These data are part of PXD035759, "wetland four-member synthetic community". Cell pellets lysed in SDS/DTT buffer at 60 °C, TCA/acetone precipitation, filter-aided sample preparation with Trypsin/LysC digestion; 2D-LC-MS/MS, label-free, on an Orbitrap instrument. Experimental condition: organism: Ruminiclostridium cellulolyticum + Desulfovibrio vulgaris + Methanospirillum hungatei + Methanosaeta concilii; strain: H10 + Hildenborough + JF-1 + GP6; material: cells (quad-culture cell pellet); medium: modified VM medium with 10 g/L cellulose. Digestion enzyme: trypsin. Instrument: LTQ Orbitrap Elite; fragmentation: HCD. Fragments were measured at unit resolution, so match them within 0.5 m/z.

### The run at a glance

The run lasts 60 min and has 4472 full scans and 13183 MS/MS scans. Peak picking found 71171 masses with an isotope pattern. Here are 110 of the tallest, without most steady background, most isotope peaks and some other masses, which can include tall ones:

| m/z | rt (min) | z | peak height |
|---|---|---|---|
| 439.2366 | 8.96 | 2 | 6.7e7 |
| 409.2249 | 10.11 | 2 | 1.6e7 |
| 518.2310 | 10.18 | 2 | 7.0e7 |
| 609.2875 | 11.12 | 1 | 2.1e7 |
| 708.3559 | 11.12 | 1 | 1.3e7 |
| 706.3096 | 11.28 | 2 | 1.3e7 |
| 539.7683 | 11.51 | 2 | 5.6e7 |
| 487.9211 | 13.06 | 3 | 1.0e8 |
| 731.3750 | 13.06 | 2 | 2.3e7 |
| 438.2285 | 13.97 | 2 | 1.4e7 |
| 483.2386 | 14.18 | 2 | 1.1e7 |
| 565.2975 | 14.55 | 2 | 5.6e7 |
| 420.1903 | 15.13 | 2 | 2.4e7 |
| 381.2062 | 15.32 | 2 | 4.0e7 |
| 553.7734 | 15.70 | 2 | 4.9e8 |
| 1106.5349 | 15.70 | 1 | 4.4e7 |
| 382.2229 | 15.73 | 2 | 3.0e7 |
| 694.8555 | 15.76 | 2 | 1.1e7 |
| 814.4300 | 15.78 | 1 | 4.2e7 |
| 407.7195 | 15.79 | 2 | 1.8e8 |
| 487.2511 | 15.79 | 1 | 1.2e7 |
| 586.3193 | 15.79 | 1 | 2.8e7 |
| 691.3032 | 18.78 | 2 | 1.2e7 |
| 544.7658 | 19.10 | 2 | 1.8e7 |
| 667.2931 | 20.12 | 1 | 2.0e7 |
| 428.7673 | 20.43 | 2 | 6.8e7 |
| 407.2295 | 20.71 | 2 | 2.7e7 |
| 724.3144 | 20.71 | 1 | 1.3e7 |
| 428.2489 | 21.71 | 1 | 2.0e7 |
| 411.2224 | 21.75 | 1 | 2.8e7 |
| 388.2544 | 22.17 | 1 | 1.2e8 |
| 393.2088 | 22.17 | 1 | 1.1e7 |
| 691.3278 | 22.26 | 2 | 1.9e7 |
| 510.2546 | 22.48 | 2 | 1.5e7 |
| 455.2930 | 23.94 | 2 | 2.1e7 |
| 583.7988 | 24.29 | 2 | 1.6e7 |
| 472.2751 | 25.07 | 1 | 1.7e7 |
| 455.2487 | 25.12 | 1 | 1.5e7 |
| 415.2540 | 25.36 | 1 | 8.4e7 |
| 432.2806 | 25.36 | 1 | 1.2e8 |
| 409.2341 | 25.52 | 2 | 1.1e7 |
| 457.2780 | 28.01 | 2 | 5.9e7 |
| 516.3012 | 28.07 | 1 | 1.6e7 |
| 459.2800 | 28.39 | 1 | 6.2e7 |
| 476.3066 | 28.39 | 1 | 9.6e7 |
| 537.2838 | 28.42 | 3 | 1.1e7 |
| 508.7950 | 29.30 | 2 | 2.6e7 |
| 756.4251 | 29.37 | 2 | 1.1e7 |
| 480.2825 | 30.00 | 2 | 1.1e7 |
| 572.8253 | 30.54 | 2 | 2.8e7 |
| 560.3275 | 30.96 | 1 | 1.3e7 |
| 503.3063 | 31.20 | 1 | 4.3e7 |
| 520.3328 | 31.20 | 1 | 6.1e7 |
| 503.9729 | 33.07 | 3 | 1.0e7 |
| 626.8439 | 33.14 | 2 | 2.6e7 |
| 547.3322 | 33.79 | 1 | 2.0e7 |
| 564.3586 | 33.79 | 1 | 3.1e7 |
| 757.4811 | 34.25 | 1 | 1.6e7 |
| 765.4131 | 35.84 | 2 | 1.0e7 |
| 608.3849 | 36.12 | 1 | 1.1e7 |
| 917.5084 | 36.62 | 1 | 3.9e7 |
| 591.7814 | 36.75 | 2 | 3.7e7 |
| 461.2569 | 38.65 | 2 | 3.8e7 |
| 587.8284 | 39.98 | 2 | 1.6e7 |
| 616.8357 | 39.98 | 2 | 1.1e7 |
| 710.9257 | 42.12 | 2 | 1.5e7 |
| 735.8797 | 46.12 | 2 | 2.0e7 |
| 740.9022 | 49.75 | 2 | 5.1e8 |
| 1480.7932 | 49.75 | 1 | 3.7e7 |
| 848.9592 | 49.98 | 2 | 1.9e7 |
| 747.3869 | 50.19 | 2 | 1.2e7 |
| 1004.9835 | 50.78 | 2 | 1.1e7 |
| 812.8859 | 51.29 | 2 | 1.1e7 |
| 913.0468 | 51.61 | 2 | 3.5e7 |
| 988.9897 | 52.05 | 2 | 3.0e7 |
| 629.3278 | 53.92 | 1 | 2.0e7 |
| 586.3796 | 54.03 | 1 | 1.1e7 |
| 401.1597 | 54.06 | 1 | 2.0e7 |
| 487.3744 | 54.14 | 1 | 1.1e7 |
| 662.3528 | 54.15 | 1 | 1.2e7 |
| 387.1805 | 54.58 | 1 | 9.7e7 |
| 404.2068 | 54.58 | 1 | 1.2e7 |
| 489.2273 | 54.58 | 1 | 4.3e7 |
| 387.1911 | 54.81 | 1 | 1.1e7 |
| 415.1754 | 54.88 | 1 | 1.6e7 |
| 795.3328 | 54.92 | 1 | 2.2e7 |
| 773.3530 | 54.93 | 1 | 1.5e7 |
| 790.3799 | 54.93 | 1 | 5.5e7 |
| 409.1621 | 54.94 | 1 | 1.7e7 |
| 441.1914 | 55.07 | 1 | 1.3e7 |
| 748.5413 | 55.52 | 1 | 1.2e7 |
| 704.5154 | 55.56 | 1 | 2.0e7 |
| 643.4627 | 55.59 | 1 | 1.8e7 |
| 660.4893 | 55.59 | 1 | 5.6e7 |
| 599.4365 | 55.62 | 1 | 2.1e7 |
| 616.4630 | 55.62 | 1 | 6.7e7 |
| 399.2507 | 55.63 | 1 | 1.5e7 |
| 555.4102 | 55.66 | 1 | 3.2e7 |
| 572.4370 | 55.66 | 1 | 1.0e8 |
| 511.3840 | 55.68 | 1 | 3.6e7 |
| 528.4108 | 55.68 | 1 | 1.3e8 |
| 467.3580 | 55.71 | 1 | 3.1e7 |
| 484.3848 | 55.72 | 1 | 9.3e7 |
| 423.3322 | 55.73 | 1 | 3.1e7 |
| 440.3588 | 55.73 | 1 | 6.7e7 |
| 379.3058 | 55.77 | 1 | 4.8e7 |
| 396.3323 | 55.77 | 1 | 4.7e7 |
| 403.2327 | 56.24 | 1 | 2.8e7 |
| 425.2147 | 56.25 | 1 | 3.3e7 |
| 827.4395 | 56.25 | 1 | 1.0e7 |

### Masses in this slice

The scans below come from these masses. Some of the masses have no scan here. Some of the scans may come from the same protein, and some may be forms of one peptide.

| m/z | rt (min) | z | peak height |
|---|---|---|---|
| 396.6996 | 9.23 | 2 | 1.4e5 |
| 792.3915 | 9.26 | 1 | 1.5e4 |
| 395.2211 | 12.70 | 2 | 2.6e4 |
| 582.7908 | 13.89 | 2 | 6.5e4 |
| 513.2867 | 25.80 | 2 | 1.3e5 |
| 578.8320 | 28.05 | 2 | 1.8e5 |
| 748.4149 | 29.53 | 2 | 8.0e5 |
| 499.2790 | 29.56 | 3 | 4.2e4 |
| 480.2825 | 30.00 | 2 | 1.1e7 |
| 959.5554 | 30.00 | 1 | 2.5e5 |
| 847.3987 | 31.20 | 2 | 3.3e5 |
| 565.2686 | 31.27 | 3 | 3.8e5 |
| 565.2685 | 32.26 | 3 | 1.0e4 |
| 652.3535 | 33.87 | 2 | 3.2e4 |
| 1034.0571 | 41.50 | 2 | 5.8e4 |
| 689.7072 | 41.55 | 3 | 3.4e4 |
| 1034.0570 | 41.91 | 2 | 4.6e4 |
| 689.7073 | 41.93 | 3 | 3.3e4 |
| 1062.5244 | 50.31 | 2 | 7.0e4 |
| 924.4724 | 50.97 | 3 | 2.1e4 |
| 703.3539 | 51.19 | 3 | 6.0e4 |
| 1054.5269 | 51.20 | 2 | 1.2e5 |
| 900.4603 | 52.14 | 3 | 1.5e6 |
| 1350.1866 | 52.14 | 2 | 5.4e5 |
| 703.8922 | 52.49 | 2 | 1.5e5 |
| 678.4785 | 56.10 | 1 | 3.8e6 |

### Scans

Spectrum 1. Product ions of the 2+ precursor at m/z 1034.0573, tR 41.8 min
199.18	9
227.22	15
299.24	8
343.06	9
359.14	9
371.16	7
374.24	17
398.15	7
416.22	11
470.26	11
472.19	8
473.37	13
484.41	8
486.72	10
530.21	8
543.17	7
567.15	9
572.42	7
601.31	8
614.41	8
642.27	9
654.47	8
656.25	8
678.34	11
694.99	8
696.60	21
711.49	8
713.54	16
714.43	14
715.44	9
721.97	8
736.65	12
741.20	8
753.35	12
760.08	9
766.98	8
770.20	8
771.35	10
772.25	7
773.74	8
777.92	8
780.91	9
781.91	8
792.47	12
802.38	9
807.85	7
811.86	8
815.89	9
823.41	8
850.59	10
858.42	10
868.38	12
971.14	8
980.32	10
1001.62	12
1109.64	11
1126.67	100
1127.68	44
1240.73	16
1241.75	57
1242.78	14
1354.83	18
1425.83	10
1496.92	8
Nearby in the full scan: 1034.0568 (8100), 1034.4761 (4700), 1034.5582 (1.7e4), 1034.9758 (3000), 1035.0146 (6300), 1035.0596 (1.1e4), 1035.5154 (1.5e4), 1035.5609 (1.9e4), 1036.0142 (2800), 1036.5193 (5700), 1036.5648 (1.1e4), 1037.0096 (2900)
Best hit: LLQTDAAIN(deam)PGNSGGALVNIK
Est. probability: 0.60
Other candidates: LLQTDAAINPGN(deam)SGGALVNIK, 0.30
The fragments leave the site open.
Source protein: Peptidase S1 and S6 chymotrypsin/Hap (Ccel_1890, B8I395)
Assignments (top candidate): 374.24: y(3), 473.37: y(4), 858.42: y(9), 1126.67: y(12), 1241.75: y(13), 1354.83: y(14), 1425.83: y(15), 1496.92: y(16), 227.22: b(2), 642.27: b(6), 1109.64: y(12)-NH3, 199.18: a(2), 614.41: a(6), 713.54: b(7) or y(15)(2+), 1127.68: y(12) M+1, 1242.78: y(13) M+1

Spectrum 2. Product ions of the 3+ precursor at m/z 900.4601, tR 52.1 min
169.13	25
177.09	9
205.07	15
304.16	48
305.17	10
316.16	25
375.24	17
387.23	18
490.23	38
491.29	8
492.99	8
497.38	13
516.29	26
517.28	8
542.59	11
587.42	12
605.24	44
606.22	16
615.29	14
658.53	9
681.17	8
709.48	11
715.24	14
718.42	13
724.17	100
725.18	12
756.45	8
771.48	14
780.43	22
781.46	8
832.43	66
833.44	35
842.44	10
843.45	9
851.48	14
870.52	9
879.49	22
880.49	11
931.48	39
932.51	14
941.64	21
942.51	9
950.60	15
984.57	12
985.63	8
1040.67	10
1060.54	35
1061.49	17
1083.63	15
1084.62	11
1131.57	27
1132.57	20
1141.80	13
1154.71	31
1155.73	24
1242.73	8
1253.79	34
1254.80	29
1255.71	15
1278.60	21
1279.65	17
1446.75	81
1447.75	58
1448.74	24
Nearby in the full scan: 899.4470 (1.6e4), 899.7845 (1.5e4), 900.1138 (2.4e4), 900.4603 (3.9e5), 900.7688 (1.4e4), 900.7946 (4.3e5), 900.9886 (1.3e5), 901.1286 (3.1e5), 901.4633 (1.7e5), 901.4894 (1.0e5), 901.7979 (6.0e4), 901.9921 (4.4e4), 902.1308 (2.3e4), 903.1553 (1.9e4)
Best hit: GFVAPNGIDLVAVPAFAEVNIDGEER
Est. probability: 0.99
Source protein: Stage V sporulation protein S (Ccel_0689, B8I7R2)
Assignments: 490.23: y(4), 605.24: y(5), 718.42: y(6), 832.43: y(7), 931.48: y(8), 1060.54: y(9), 1131.57: y(10), 1278.60: y(11), 1446.75: y(13), 724.17: y(13)(2+), 205.07: b(2), 375.24: b(4), 756.45: b(8), 984.57: b(10), 492.99: b(10)(2+), 1083.63: b(11), 1154.71: b(12), 1253.79: b(13), 177.09: a(2), 304.16: y(2) or b(3), 491.29: y(4) M+1, 606.22: y(5) M+1, 833.44: y(7) M+1, 932.51: y(8) M+1, 985.63: b(10) M+1, 1061.49: y(9) M+1, 1084.62: b(11) M+1, 1132.57: y(10) M+1, 1155.73: b(12) M+1, 1254.80: b(13) M+1, 1279.65: y(11) M+1, 1447.75: y(13) M+1

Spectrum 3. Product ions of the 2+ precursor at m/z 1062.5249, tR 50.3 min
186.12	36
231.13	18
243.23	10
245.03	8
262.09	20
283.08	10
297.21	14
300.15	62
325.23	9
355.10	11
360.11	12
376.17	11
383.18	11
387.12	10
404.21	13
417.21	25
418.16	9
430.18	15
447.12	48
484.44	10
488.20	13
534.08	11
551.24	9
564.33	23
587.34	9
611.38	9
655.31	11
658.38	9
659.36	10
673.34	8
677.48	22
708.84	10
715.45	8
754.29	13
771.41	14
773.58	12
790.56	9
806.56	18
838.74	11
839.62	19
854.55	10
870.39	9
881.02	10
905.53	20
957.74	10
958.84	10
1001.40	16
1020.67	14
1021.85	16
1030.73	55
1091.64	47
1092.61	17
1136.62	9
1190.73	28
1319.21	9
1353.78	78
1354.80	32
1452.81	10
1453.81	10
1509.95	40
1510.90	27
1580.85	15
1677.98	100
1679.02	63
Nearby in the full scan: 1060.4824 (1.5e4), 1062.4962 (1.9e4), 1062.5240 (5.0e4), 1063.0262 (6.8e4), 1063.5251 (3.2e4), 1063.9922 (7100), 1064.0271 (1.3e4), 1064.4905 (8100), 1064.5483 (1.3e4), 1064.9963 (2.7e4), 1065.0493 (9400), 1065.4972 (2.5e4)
Best hit: ANNM(ox)PAGVYVADVELFGAAAK
Est. probability: 0.99
Source protein: Peptidase S1 and S6 chymotrypsin/Hap (Ccel_1890, B8I395)
Assignments: 417.21: y(5), 564.33: y(6), 677.48: y(7), 806.56: y(8), 905.53: y(9), 1020.67: y(10), 1091.64: y(11), 1190.73: y(12), 1353.78: y(13), 1452.81: y(14), 1509.95: y(15), 1580.85: y(16), 1677.98: y(17), 839.62: y(17)(2+), 186.12: b(2), 300.15: b(3), 447.12: b(4), 771.41: b(8), 659.36: y(7)-H2O, 283.08: b(3)-NH3, 430.18: b(4)-NH3, 655.31: b(7)-NH3, 754.29: b(8)-NH3, 587.34: a(6), 418.16: y(5) M+1, 1092.61: y(11) M+1, 1354.80: y(13) M+1, 1453.81: y(14) M+1, 1510.90: y(15) M+1, 1679.02: y(17) M+1

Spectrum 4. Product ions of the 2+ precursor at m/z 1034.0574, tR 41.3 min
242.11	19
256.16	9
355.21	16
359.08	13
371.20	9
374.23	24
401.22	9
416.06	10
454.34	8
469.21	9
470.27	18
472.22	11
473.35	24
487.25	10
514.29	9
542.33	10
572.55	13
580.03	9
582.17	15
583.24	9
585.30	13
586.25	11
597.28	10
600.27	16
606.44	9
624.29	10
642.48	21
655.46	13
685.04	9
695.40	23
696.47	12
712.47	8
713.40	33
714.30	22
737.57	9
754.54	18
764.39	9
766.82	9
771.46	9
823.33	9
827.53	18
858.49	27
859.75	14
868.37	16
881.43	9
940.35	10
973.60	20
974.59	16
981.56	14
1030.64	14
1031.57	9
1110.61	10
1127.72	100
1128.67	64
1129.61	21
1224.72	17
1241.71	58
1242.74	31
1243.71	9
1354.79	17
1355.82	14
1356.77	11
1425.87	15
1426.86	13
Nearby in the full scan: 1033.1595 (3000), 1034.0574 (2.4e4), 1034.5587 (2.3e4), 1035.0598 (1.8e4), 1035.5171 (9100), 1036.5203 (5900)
Best hit: LLQTDAAINPGN(deam)SGGALVNIK
Est. probability: 0.95
Source protein: Peptidase S1 and S6 chymotrypsin/Hap (Ccel_1890, B8I395)
Assignments: 374.23: y(3), 473.35: y(4), 771.46: y(8), 858.49: y(9), 973.60: y(10), 1030.64: y(11), 1127.72: y(12), 1241.71: y(13), 1354.79: y(14), 1425.87: y(15), 355.21: b(3), 642.48: b(6), 713.40: b(7), 940.35: b(9), 754.54: y(8)-NH3, 1110.61: y(12)-NH3, 1224.72: y(13)-NH3, 624.29: b(6)-H2O, 695.40: b(7)-H2O, 974.59: y(10) M+1, 1031.57: y(11) M+1, 1128.67: y(12) M+1, 1242.74: y(13) M+1, 1355.82: y(14) M+1, 1426.86: y(15) M+1

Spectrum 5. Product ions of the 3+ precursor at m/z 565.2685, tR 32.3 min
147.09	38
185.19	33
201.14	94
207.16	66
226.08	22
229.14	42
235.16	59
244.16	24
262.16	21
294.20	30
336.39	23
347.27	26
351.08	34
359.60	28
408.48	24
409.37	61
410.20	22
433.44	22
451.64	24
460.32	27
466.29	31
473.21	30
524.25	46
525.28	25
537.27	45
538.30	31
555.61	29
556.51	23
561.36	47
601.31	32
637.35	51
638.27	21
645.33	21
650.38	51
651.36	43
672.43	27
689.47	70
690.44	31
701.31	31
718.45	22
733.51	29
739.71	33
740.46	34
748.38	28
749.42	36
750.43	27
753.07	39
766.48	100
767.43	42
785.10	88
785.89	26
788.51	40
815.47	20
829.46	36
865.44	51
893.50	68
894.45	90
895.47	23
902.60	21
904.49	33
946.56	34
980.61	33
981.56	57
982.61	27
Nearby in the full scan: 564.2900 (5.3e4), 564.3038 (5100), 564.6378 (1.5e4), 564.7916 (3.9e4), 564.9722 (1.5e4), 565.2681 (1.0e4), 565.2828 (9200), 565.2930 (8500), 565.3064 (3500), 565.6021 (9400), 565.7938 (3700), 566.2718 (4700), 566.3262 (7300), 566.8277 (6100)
Best hit: DIKDNDQVEIDFDK
Est. probability: 0.99
Source protein: 3-isopropylmalate dehydratase small subunit (leuD, B8I4G1)
Assignments: 147.09: y(1), 262.16: y(2), 409.37: y(3), 524.25: y(4), 637.35: y(5), 766.48: y(6), 865.44: y(7), 433.44: y(7)(2+), 733.51: y(12)(2+), 229.14: b(2), 701.31: b(6), 829.46: b(7), 244.16: y(2)-H2O, 748.38: y(6)-H2O, 201.14: a(2), 410.20: y(3) M+1, 638.27: y(5) M+1, 767.43: y(6) M+1

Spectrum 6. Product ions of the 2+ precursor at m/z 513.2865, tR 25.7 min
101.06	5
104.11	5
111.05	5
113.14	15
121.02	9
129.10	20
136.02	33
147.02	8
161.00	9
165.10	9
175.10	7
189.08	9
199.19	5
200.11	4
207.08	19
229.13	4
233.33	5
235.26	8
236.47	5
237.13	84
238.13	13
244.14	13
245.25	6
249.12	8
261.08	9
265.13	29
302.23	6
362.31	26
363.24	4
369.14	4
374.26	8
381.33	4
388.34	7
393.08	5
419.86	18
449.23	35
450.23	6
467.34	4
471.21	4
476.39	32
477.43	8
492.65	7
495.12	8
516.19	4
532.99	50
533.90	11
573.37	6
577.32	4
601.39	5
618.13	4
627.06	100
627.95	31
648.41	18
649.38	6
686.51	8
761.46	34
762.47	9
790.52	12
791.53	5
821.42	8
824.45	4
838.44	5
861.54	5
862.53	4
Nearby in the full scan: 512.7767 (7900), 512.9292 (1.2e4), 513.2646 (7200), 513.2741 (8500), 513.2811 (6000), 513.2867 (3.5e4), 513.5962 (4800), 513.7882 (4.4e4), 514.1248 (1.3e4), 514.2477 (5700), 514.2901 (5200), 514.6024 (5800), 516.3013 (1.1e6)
Best hit: TYIAKPYLG
Est. probability: 0.95
Source protein: Peptidase S1 and S6 chymotrypsin/Hap (Ccel_1890, B8I395)
Assignments: 189.08: y(2), 449.23: y(4), 648.41: y(6), 761.46: y(7), 381.33: y(7)(2+), 265.13: b(2), 237.13: a(2), 136.02: Y immonium, 450.23: y(4) M+1, 649.38: y(6) M+1, 762.47: y(7) M+1

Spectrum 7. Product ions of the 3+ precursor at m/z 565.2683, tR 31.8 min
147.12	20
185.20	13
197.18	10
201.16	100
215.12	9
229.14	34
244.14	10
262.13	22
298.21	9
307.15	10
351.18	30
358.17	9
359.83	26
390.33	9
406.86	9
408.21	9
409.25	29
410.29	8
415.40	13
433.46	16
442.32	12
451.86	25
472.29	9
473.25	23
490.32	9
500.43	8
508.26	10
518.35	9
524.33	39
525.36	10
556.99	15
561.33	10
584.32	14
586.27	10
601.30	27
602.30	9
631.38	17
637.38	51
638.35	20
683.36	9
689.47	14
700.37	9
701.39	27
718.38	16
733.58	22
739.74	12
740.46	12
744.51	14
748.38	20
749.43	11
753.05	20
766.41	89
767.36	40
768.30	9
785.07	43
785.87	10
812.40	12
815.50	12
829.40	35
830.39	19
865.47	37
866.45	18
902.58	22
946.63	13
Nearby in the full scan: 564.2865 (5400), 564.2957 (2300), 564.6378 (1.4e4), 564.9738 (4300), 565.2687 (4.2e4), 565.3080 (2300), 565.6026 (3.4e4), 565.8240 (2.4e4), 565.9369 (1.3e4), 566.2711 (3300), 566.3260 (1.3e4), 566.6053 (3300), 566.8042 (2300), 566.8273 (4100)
The same precursor as scan 5 and at about the same time. The peaks in common include scan 5's y(2), y(3), y(4), y(5), y(6), y(7), y(7)(2+) and y(12)(2+).
Best hit: DIKDNDQVEIDFDK
Est. probability: 0.99
Source protein: 3-isopropylmalate dehydratase small subunit (leuD, B8I4G1)
Assignments: 147.12: y(1), 262.13: y(2), 409.25: y(3), 524.33: y(4), 637.38: y(5), 766.41: y(6), 865.47: y(7), 433.46: y(7)(2+), 733.58: y(12)(2+), 229.14: b(2), 472.29: b(4), 586.27: b(5), 701.39: b(6), 351.18: b(6)(2+), 829.40: b(7), 415.40: b(7)(2+), 244.14: y(2)-H2O, 748.38: y(6)-H2O, 683.36: b(6)-H2O, 201.16: a(2), 410.29: y(3) M+1, 525.36: y(4) M+1, 638.35: y(5) M+1, 749.43: y(6)-H2O M+1, 767.36: y(6) M+1, 830.39: b(7) M+1, 866.45: y(7) M+1

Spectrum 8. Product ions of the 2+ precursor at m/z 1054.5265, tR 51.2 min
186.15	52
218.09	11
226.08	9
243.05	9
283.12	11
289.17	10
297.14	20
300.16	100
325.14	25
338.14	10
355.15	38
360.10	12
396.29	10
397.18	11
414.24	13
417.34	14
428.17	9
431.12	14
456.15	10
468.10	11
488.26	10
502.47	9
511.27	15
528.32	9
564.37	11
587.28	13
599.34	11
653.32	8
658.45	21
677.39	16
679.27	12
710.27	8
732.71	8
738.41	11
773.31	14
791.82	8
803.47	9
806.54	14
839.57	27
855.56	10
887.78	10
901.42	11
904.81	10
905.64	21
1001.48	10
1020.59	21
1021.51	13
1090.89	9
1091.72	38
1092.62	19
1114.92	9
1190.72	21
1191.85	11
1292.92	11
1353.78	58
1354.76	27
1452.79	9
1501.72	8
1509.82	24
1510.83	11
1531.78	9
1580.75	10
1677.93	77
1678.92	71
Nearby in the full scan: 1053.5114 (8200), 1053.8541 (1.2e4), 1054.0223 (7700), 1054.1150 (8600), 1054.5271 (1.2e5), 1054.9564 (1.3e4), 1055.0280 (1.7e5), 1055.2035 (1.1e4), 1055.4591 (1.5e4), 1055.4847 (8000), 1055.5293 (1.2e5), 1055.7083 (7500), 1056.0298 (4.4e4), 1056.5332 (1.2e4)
Relative to scan 3, the neutral mass is about 16.00 Da lighter. The peaks in common include scan 3's y(11), y(12), y(13), y(14), y(15), y(16), y(17) and y(17)(2+). Moved by the same mass: that scan's b(4) to 431.12.
Best hit: ANNMPAGVYVADVELFGAAAK
Est. probability: 0.99
Source protein: Peptidase S1 and S6 chymotrypsin/Hap (Ccel_1890, B8I395)
Assignments: 218.09: y(2), 289.17: y(3), 417.34: y(5), 564.37: y(6), 806.54: y(8), 905.64: y(9), 1020.59: y(10), 1091.72: y(11), 1190.72: y(12), 1353.78: y(13), 1452.79: y(14), 1509.82: y(15), 1580.75: y(16), 1677.93: y(17), 839.57: y(17)(2+), 186.15: b(2), 300.16: b(3), 431.12: b(4), 528.32: b(5), 599.34: b(6), 283.12: b(3)-NH3, 414.24: b(4)-NH3, 511.27: b(5)-NH3, 738.41: b(8)-NH3, 901.42: b(9)-NH3, 677.39: y(7) or y(13)(2+), 1021.51: y(10) M+1, 1092.62: y(11) M+1, 1191.85: y(12) M+1, 1354.76: y(13) M+1, 1510.83: y(15) M+1, 1678.92: y(17) M+1

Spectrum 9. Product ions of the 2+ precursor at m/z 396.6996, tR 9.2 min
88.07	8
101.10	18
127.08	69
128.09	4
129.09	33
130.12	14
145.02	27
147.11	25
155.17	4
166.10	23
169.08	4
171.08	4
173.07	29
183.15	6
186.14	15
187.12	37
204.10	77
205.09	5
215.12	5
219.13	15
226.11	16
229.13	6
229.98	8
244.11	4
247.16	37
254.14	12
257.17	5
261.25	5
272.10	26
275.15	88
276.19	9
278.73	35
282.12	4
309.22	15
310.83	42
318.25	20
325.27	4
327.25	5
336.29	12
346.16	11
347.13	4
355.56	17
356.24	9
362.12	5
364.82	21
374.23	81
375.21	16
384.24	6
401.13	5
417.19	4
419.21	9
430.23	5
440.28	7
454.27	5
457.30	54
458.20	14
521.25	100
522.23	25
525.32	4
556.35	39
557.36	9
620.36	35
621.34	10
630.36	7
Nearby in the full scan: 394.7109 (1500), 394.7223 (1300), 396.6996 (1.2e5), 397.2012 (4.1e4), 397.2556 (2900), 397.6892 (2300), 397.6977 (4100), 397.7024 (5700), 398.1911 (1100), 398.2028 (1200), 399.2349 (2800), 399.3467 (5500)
Best hit: GDVM(ox)VAGK
Est. probability: 0.99
Source protein: 3-isopropylmalate dehydratase small subunit (leuD, B8I4G1)
Assignments: 147.11: y(1), 204.10: y(2), 275.15: y(3), 374.23: y(4), 521.25: y(5), 261.25: y(5)(2+), 620.36: y(6), 310.83: y(6)(2+), 173.07: b(2), 272.10: b(3), 419.21: b(4), 129.09: y(1)-H2O, 186.14: y(2)-H2O, 257.17: y(3)-H2O, 155.17: b(2)-H2O, 254.14: b(3)-H2O, 401.13: b(4)-H2O, 145.02: a(2), 244.11: a(3), 375.21: y(4) M+1, 522.23: y(5) M+1, 621.34: y(6) M+1

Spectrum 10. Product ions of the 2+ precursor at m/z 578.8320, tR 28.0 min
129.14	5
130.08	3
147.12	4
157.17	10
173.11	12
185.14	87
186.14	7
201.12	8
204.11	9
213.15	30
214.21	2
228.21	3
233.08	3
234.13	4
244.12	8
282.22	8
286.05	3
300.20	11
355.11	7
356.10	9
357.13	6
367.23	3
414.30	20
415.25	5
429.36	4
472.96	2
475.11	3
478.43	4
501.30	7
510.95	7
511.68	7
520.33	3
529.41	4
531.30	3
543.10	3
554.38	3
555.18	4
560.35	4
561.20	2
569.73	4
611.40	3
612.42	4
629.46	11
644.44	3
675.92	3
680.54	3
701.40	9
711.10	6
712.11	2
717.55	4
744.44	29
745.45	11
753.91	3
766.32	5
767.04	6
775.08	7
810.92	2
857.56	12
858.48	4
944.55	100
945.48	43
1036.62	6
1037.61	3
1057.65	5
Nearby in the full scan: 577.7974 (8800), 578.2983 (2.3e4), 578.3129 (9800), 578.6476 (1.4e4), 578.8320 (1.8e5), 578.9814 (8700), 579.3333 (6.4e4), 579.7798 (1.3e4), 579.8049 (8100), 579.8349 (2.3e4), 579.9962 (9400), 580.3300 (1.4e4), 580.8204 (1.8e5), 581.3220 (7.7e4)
Best hit: VISIDQSPIGK
Est. probability: 0.99
Source protein: UvrABC system protein A (uvrA, B8I431)
Assignments: 147.12: y(1), 204.11: y(2), 414.30: y(4), 501.30: y(5), 629.46: y(6), 744.44: y(7), 857.56: y(8), 429.36: y(8)(2+), 944.55: y(9), 1057.65: y(10), 529.41: y(10)(2+), 213.15: b(2), 300.20: b(3), 129.14: y(1)-H2O, 611.40: y(6)-H2O, 612.42: y(6)-NH3, 282.22: b(3)-H2O, 185.14: a(2), 415.25: y(4) M+1, 745.45: y(7) M+1, 858.48: y(8) M+1, 945.48: y(9) M+1

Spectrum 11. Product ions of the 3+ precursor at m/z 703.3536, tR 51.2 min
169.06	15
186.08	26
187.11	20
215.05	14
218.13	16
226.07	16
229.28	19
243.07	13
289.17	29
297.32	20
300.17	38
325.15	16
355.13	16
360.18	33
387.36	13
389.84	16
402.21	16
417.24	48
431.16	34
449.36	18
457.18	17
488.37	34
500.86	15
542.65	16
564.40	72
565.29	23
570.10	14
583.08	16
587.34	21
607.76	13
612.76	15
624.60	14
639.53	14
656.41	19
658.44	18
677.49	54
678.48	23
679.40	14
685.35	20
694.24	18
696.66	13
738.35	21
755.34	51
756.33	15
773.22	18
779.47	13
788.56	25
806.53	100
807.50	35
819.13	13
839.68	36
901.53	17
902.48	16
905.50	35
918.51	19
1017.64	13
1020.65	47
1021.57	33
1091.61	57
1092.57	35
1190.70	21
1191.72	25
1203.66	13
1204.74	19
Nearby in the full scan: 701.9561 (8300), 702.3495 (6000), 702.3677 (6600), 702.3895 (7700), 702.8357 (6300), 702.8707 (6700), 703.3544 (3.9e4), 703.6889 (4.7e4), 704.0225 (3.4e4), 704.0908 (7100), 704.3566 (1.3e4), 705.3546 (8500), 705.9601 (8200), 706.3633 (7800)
Same neutral mass as scan 8, in a different charge state and at about the same time. Recurring here: scan 8's y(5), y(6), y(8), y(9), y(10), y(11), y(12) and y(17)(2+).
Best hit: ANNMPAGVYVADVELFGAAAK
Est. probability: 0.99
Source protein: Peptidase S1 and S6 chymotrypsin/Hap (Ccel_1890, B8I395)
Assignments: 218.13: y(2), 289.17: y(3), 360.18: y(4), 417.24: y(5), 564.40: y(6), 806.53: y(8), 905.50: y(9), 1020.65: y(10), 1091.61: y(11), 1190.70: y(12), 839.68: y(17)(2+), 186.08: b(2), 300.17: b(3), 431.16: b(4), 656.41: b(7), 755.34: b(8), 918.51: b(9), 1017.64: b(10), 1203.66: b(12), 773.22: b(15)(2+), 169.06: b(2)-NH3, 738.35: b(8)-NH3, 677.49: y(7) or y(13)(2+), 901.53: b(18)-H2O(2+) or b(9)-NH3, 565.29: y(6) M+1, 756.33: b(8) M+1, 807.50: y(8) M+1, 1021.57: y(10) M+1, 1092.57: y(11) M+1

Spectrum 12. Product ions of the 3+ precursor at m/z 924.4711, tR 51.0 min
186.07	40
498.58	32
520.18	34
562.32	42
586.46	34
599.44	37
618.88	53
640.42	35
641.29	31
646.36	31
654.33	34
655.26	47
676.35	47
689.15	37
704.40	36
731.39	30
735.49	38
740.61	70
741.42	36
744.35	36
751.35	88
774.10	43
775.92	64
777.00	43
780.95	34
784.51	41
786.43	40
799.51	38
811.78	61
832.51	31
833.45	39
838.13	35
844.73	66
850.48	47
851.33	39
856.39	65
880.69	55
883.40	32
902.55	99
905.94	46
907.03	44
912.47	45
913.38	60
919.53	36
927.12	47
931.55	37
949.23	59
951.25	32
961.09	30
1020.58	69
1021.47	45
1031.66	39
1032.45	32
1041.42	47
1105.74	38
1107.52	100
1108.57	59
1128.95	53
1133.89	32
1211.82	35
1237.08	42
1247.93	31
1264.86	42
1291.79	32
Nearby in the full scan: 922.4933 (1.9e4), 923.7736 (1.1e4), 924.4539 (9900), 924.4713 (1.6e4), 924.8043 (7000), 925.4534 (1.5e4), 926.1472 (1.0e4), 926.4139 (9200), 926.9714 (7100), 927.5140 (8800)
Best hit: unknown

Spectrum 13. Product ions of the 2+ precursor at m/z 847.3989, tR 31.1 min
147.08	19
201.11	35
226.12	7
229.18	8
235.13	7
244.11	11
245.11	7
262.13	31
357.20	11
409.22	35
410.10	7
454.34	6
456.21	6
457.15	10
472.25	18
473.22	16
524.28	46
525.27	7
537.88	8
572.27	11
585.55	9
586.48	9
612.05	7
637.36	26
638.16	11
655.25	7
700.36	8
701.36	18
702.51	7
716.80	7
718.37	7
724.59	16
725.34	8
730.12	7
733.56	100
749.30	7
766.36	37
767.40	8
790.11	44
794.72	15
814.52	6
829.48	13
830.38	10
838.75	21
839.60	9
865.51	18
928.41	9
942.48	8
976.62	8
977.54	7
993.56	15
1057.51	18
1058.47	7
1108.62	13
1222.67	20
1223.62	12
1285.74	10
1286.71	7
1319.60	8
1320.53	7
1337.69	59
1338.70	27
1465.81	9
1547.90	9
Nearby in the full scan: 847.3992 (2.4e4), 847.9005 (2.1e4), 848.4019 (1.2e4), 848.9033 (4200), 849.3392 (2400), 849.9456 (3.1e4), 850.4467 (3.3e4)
Same neutral mass as scan 7, in a different charge state. Recurring here: that scan's y(1), y(2), y(3), y(4), y(5), y(6), y(7) and y(12)(2+).
Best hit: DIKDNDQVEIDFDK
Est. probability: 0.99
Source protein: 3-isopropylmalate dehydratase small subunit (leuD, B8I4G1)
Assignments: 147.08: y(1), 262.13: y(2), 409.22: y(3), 524.28: y(4), 637.36: y(5), 766.36: y(6), 865.51: y(7), 993.56: y(8), 1108.62: y(9), 1222.67: y(10), 612.05: y(10)(2+), 1337.69: y(11), 1465.81: y(12), 733.56: y(12)(2+), 790.11: y(13)(2+), 229.18: b(2), 357.20: b(3), 472.25: b(4), 701.36: b(6), 829.48: b(7), 928.41: b(8), 1057.51: b(9), 1285.74: b(11), 716.80: b(12)(2+), 244.11: y(2)-H2O, 749.30: y(6)-NH3, 976.62: y(8)-NH3, 1319.60: y(11)-H2O, 724.59: y(12)-H2O(2+), 454.34: b(4)-H2O, 201.11: a(2), 838.75: p-H2O(2+), 410.10: y(3) M+1, 525.27: y(4) M+1, 702.51: b(6) M+1, 767.40: y(6) M+1, 1058.47: b(9) M+1, 1223.62: y(10) M+1, 1286.71: b(11) M+1, 1338.70: y(11) M+1

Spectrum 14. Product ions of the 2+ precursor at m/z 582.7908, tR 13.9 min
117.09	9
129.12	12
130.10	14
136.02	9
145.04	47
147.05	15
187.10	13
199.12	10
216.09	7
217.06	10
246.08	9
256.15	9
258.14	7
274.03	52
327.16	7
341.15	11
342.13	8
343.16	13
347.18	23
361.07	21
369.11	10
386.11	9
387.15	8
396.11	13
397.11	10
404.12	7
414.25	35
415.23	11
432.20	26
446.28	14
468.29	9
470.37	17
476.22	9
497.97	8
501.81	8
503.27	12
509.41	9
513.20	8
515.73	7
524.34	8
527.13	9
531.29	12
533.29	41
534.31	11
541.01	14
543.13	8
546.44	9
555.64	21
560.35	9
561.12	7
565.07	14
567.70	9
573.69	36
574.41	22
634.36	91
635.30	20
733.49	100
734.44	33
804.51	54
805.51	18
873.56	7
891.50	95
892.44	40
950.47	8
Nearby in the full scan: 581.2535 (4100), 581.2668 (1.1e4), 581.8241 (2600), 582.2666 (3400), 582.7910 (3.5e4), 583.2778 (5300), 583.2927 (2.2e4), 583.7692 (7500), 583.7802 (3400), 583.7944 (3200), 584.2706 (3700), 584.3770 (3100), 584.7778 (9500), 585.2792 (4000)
Best hit: SGESAVTSVAEK
Est. probability: 0.99
Source protein: Peptidase S1 and S6 chymotrypsin/Hap (Ccel_1890, B8I395)
Assignments: 147.05: y(1), 347.18: y(3), 446.28: y(4), 533.29: y(5), 634.36: y(6), 733.49: y(7), 804.51: y(8), 891.50: y(9), 145.04: b(2), 274.03: b(3), 361.07: b(4), 432.20: b(5), 531.29: b(6), 129.12: y(1)-H2O, 130.10: y(1)-NH3, 258.14: y(2)-H2O, 873.56: y(9)-H2O, 501.81: y(10)-H2O(2+), 256.15: b(3)-H2O, 343.16: b(4)-H2O, 414.25: b(5)-H2O, 513.20: b(6)-H2O, 117.09: a(2), 246.08: a(3), 404.12: a(5), 503.27: a(6), 573.69: p-H2O(2+), 415.23: b(5)-H2O M+1, 534.31: y(5) M+1, 635.30: y(6) M+1, 734.44: y(7) M+1, 805.51: y(8) M+1, 892.44: y(9) M+1

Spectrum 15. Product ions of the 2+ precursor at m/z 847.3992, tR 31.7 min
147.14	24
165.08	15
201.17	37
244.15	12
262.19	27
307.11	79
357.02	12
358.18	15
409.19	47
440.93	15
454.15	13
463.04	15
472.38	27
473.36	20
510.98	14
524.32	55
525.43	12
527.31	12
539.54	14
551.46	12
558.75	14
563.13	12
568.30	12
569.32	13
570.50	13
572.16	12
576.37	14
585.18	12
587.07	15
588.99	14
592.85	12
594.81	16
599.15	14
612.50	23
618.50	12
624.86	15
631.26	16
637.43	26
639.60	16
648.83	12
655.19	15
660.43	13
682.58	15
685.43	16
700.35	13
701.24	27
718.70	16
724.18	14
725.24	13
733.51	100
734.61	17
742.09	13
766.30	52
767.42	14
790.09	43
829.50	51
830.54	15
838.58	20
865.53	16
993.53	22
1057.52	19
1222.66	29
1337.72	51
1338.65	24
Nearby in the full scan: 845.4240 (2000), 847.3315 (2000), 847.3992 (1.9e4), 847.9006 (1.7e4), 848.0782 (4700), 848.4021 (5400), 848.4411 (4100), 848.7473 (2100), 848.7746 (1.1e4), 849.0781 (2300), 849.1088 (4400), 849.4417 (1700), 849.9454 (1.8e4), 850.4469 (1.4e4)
Same neutral mass as scan 5, at another charge. Shared peaks include scan 5's y(1), y(2), y(3), y(4), y(5), y(6), y(7) and y(12)(2+).
Best hit: DIKDNDQVEIDFDK
Est. probability: 0.99
Source protein: 3-isopropylmalate dehydratase small subunit (leuD, B8I4G1)
Assignments: 147.14: y(1), 262.19: y(2), 409.19: y(3), 524.32: y(4), 637.43: y(5), 766.30: y(6), 865.53: y(7), 993.53: y(8), 1222.66: y(10), 1337.72: y(11), 733.51: y(12)(2+), 790.09: y(13)(2+), 472.38: b(4), 701.24: b(6), 829.50: b(7), 1057.52: b(9), 244.15: y(2)-H2O, 568.30: b(5)-H2O, 569.32: b(5)-NH3, 201.17: a(2), 838.58: p-H2O(2+), 525.43: y(4) M+1, 767.42: y(6) M+1, 830.54: b(7) M+1, 1338.65: y(11) M+1

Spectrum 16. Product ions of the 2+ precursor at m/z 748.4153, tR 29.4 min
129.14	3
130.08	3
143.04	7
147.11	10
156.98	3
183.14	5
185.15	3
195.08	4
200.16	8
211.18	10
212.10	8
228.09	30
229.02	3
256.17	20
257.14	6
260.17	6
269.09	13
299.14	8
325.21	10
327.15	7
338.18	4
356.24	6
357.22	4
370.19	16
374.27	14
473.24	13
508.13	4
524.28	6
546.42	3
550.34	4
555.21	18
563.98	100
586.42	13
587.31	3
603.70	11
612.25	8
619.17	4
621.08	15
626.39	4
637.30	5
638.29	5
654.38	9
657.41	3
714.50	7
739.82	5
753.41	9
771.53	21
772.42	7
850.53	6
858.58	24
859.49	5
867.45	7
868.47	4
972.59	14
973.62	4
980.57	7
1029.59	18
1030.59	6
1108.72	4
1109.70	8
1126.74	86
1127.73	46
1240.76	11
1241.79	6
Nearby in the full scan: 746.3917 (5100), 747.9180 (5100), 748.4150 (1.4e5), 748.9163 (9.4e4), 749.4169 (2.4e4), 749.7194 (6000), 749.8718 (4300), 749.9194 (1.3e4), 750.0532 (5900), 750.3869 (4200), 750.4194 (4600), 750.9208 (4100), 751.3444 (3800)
Compared with scan 4, the neutral mass is about 571.28 Da lighter. Shared peaks include scan 4's y(3), y(4), y(8) and y(9).
Best hit: AAINPGNSGGALVNIK
Est. probability: 0.99
Source protein: Peptidase S1 and S6 chymotrypsin/Hap (Ccel_1890, B8I395)
Assignments: 147.11: y(1), 260.17: y(2), 374.27: y(3), 473.24: y(4), 586.42: y(5), 657.41: y(6), 714.50: y(7), 771.53: y(8), 858.58: y(9), 972.59: y(10), 1029.59: y(11), 1126.74: y(12), 563.98: y(12)(2+), 1240.76: y(13), 621.08: y(13)(2+), 143.04: b(2), 256.17: b(3), 370.19: b(4), 524.28: b(6), 638.29: b(7), 129.14: y(1)-H2O, 130.08: y(1)-NH3, 356.24: y(3)-H2O, 1108.72: y(12)-H2O, 1109.70: y(12)-NH3, 228.09: a(3), 587.31: y(5) M+1, 772.42: y(8) M+1, 859.49: y(9) M+1, 973.62: y(10) M+1, 1030.59: y(11) M+1, 1127.73: y(12) M+1, 1241.79: y(13) M+1

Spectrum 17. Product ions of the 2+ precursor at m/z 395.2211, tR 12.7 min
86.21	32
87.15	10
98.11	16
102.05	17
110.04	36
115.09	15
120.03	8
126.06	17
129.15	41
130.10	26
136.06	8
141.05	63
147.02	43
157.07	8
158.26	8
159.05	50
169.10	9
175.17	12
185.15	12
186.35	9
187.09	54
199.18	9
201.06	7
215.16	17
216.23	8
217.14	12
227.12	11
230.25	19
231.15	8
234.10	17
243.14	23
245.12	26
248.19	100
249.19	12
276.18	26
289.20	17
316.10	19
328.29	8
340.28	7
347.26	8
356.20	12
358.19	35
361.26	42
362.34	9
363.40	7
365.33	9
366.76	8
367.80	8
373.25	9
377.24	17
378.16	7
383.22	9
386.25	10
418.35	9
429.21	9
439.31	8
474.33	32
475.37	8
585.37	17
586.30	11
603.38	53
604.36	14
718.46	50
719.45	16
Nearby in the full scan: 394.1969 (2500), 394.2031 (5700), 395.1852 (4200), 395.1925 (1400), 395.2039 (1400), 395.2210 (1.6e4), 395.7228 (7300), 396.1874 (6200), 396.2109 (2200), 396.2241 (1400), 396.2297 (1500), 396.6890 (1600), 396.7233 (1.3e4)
Best hit: ADELITK
Est. probability: 0.99
Source protein: Peptidase S1 and S6 chymotrypsin/Hap (Ccel_1890, B8I395)
Assignments: 147.02: y(1), 248.19: y(2), 361.26: y(3), 474.33: y(4), 603.38: y(5), 718.46: y(6), 187.09: b(2), 316.10: b(3), 429.21: b(4), 129.15: y(1)-H2O, 585.37: y(5)-H2O, 169.10: b(2)-H2O, 159.05: a(2), 386.25: p-H2O(2+), 86.21: L/I immonium, 362.34: y(3) M+1, 475.37: y(4) M+1, 604.36: y(5) M+1, 719.45: y(6) M+1

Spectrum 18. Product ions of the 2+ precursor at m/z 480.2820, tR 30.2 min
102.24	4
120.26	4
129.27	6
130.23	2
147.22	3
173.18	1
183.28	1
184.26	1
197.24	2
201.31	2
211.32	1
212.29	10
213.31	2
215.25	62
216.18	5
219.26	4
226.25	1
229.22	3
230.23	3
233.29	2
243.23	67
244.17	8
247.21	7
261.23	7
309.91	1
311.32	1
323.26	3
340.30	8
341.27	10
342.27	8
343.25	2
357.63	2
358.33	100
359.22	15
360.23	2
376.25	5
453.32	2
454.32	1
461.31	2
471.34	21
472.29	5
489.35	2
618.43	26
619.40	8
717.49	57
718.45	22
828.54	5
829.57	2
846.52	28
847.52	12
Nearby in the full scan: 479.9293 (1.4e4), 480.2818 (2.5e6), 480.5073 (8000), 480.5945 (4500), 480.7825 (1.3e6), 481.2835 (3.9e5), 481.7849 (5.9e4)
Best hit: IEVFLPNK
Est. probability: 0.99
Source protein: Peptidase S1 and S6 chymotrypsin/Hap (Ccel_1890, B8I395)
Assignments: 147.22: y(1), 261.23: y(2), 358.33: y(3), 618.43: y(5), 717.49: y(6), 846.52: y(7), 243.23: b(2), 342.27: b(3), 489.35: b(4), 340.30: y(3)-H2O, 341.27: y(3)-NH3, 828.54: y(7)-H2O, 215.25: a(2), 120.26: F immonium, 359.22: y(3) M+1, 619.40: y(5) M+1, 718.45: y(6) M+1, 847.52: y(7) M+1

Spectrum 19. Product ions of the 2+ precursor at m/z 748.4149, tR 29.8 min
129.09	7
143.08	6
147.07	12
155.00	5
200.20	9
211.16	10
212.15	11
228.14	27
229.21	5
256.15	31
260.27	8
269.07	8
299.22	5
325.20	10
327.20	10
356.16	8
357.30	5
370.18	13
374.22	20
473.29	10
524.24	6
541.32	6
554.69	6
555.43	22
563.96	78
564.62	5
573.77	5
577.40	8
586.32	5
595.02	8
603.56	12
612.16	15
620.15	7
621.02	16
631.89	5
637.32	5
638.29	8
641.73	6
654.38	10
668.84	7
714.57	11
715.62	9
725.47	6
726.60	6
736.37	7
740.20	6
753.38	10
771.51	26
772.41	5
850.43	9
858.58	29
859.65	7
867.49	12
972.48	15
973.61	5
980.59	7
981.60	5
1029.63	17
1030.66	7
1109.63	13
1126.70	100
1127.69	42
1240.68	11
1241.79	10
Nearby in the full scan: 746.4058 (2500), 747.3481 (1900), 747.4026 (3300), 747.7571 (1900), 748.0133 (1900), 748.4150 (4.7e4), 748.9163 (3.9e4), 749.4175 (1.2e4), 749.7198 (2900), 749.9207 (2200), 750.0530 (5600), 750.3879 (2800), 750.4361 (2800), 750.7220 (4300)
The same precursor as scan 16 and at about the same time. The peaks in common include scan 16's y(8), y(9), y(10), y(11), y(12), y(12)(2+), y(13) and y(13)(2+).
Best hit: AAINPGNSGGALVNIK
Est. probability: 0.99
Source protein: Peptidase S1 and S6 chymotrypsin/Hap (Ccel_1890, B8I395)
Assignments: 147.07: y(1), 260.27: y(2), 374.22: y(3), 473.29: y(4), 586.32: y(5), 714.57: y(7), 771.51: y(8), 858.58: y(9), 972.48: y(10), 1029.63: y(11), 1126.70: y(12), 563.96: y(12)(2+), 1240.68: y(13), 621.02: y(13)(2+), 143.08: b(2), 256.15: b(3), 370.18: b(4), 524.24: b(6), 638.29: b(7), 725.47: b(8), 129.09: y(1)-H2O, 356.16: y(3)-H2O, 1109.63: y(12)-NH3, 228.14: a(3), 772.41: y(8) M+1, 859.65: y(9) M+1, 973.61: y(10) M+1, 1030.66: y(11) M+1, 1127.69: y(12) M+1, 1241.79: y(13) M+1

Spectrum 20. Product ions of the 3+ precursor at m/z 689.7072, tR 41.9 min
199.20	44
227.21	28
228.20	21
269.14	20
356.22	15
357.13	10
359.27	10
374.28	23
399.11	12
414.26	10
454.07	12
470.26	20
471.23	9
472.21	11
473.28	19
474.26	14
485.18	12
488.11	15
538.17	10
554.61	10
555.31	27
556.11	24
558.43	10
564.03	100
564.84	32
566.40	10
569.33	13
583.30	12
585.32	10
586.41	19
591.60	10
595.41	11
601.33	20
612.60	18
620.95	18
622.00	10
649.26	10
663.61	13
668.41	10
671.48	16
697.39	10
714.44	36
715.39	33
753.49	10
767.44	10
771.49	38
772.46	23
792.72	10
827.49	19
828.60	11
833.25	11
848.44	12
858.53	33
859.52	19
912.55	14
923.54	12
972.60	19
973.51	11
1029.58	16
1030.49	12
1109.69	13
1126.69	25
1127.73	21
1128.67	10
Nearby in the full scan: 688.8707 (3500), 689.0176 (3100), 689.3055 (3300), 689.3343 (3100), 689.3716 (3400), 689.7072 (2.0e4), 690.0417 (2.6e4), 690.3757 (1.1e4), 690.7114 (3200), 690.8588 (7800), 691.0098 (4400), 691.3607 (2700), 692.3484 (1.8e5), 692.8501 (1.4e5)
Same neutral mass as scan 4, at another charge. A modification may sit on another residue here, which would move the fragments between the two sites. Shared peaks include that scan's y(3), y(4), y(8) and y(9).
Best hit: LLQ(deam)TDAAINPGNSGGALVNIK
Est. probability: 0.90
Source protein: Peptidase S1 and S6 chymotrypsin/Hap (Ccel_1890, B8I395)
Assignments: 374.28: y(3), 473.28: y(4), 586.41: y(5), 771.49: y(8), 858.53: y(9), 972.60: y(10), 1029.58: y(11), 1126.69: y(12), 564.03: y(12)(2+), 620.95: y(13)(2+), 227.21: b(2), 356.22: b(3), 827.49: b(8), 753.49: y(8)-H2O, 923.54: b(9)-H2O, 199.20: a(2), 668.41: b(14)-H2O(2+) or y(14)-H2O(2+), 714.44: y(7) or b(7), 772.46: y(8) M+1, 828.60: b(8) M+1, 859.52: y(9) M+1, 973.51: y(10) M+1, 1030.49: y(11) M+1, 1127.73: y(12) M+1

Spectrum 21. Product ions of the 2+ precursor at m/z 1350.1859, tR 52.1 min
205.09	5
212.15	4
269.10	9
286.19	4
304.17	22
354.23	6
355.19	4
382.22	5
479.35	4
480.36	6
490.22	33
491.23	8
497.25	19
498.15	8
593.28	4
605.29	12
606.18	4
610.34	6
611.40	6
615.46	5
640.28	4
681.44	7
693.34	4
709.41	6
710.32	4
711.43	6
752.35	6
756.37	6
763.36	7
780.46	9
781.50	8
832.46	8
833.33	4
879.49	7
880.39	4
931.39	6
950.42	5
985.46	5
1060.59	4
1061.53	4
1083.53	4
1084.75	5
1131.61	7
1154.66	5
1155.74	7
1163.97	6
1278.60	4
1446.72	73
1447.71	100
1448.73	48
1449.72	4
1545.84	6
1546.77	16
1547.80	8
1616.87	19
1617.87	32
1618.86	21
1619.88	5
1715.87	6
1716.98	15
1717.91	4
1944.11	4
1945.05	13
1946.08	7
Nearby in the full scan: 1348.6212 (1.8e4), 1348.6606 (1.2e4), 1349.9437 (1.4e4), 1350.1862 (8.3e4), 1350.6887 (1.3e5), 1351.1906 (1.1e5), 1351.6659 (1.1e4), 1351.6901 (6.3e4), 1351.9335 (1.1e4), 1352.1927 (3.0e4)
The same neutral mass as scan 2, in a different charge state and at about the same time. Shared peaks include that scan's y(4), y(5), y(7), y(8), y(9), y(10), y(11) and y(13).
Best hit: GFVAPNGIDLVAVPAFAEVNIDGEER
Est. probability: 0.99
Source protein: Stage V sporulation protein S (Ccel_0689, B8I7R2)
Assignments: 490.22: y(4), 605.29: y(5), 832.46: y(7), 931.39: y(8), 1060.59: y(9), 1131.61: y(10), 1278.60: y(11), 1446.72: y(13), 1545.84: y(14), 1616.87: y(15), 1715.87: y(16), 1944.11: y(18), 205.09: b(2), 756.37: b(8), 1083.53: b(11), 1154.66: b(12), 615.46: a(7), 304.17: y(2) or b(3), 491.23: y(4) M+1, 606.18: y(5) M+1, 833.33: y(7) M+1

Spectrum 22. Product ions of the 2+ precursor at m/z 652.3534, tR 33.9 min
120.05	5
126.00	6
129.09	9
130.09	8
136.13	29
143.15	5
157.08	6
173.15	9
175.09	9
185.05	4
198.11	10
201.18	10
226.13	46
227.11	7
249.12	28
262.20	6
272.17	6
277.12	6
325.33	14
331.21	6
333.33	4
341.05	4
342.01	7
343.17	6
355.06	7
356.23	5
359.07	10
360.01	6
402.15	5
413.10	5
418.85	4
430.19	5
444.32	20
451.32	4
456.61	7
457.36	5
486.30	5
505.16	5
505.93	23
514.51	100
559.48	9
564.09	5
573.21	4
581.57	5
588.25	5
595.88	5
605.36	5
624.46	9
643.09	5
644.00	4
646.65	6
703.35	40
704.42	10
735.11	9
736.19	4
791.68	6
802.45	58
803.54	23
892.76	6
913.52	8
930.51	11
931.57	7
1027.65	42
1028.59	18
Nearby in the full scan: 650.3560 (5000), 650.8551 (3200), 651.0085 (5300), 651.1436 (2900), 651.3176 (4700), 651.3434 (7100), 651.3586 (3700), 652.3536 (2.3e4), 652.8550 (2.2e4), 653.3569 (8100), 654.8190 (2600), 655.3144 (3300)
Best hit: YLPQVGSDLGVR
Est. probability: 0.99
Source protein: Glycosyltransferase (DVU_1891, Q72AU9, Nitratidesulfovibrio vulgaris)
Assignments: 175.09: y(1), 331.21: y(3), 444.32: y(4), 559.48: y(5), 703.35: y(7), 802.45: y(8), 930.51: y(9), 1027.65: y(10), 514.51: y(10)(2+), 277.12: b(2), 157.08: y(1)-H2O, 913.52: y(9)-NH3, 249.12: a(2), 704.42: y(7) M+1, 803.54: y(8) M+1, 931.57: y(9) M+1, 1028.59: y(10) M+1

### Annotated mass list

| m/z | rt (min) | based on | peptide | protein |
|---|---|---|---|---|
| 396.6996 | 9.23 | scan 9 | GDVM(ox)VAGK | leuD |
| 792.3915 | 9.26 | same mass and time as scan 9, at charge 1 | GDVM(ox)VAGK | leuD |
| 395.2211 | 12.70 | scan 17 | ADELITK | Peptidase S1 and S6 chymotrypsin/Hap (B8I395) |
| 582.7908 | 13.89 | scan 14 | SGESAVTSVAEK | Peptidase S1 and S6 chymotrypsin/Hap (B8I395) |
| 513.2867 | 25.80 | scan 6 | TYIAKPYLG | Peptidase S1 and S6 chymotrypsin/Hap (B8I395) |
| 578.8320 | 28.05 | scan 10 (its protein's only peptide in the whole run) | VISIDQSPIGK | uvrA (rests on one peptide) |
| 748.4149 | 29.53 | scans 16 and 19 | AAINPGNSGGALVNIK | Peptidase S1 and S6 chymotrypsin/Hap (B8I395) |
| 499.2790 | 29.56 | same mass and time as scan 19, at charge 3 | AAINPGNSGGALVNIK | Peptidase S1 and S6 chymotrypsin/Hap (B8I395) |
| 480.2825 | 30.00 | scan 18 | IEVFLPNK | Peptidase S1 and S6 chymotrypsin/Hap (B8I395) |
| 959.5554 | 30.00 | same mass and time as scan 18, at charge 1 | IEVFLPNK | Peptidase S1 and S6 chymotrypsin/Hap (B8I395) |
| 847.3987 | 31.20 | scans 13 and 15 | DIKDNDQVEIDFDK | leuD |
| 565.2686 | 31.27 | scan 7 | DIKDNDQVEIDFDK | leuD |
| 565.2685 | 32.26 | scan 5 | DIKDNDQVEIDFDK | leuD |
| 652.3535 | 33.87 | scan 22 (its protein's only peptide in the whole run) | YLPQVGSDLGVR | Glycosyltransferase (Q72AU9) (rests on one peptide) |
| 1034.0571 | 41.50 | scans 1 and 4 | LLQTDAAINPGN(deam)SGGALVNIK | Peptidase S1 and S6 chymotrypsin/Hap (B8I395) |
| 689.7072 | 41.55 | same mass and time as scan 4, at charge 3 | LLQTDAAINPGN(deam)SGGALVNIK | Peptidase S1 and S6 chymotrypsin/Hap (B8I395) |
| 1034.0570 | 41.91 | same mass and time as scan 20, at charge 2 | LLQ(deam)TDAAINPGNSGGALVNIK | Peptidase S1 and S6 chymotrypsin/Hap (B8I395) |
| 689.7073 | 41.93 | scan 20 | LLQ(deam)TDAAINPGNSGGALVNIK | Peptidase S1 and S6 chymotrypsin/Hap (B8I395) |
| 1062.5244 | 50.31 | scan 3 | ANNM(ox)PAGVYVADVELFGAAAK | Peptidase S1 and S6 chymotrypsin/Hap (B8I395) |
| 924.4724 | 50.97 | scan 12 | not assigned | - |
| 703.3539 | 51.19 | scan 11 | ANNMPAGVYVADVELFGAAAK | Peptidase S1 and S6 chymotrypsin/Hap (B8I395) |
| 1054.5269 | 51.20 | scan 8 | ANNMPAGVYVADVELFGAAAK | Peptidase S1 and S6 chymotrypsin/Hap (B8I395) |
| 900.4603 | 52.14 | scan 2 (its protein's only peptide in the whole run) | GFVAPNGIDLVAVPAFAEVNIDGEER | Stage V sporulation protein S (B8I7R2) (rests on one peptide) |
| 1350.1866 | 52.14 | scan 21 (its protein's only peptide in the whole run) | GFVAPNGIDLVAVPAFAEVNIDGEER | Stage V sporulation protein S (B8I7R2) (rests on one peptide) |
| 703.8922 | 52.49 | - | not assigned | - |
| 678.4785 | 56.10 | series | likely a PEG-type polymer or detergent, in a series 44.026 Da apart in neutral mass | - |

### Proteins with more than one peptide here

- Scans 1, 3, 4, 6, 8, 11, 14, 16, 17, 18, 19 and 20: 7 peptides of Peptidase S1 and S6 chymotrypsin/Hap (Ccel_1890, B8I395). These scans cover residues 200-211, 274-281, 363-383, 415-430 and 444-464 of its 521 residues.
- Scans 5, 7, 9, 13 and 15: 2 peptides of 3-isopropylmalate dehydratase small subunit (leuD, B8I4G1). These scans cover residues 52-59 and 111-124 of its 163 residues.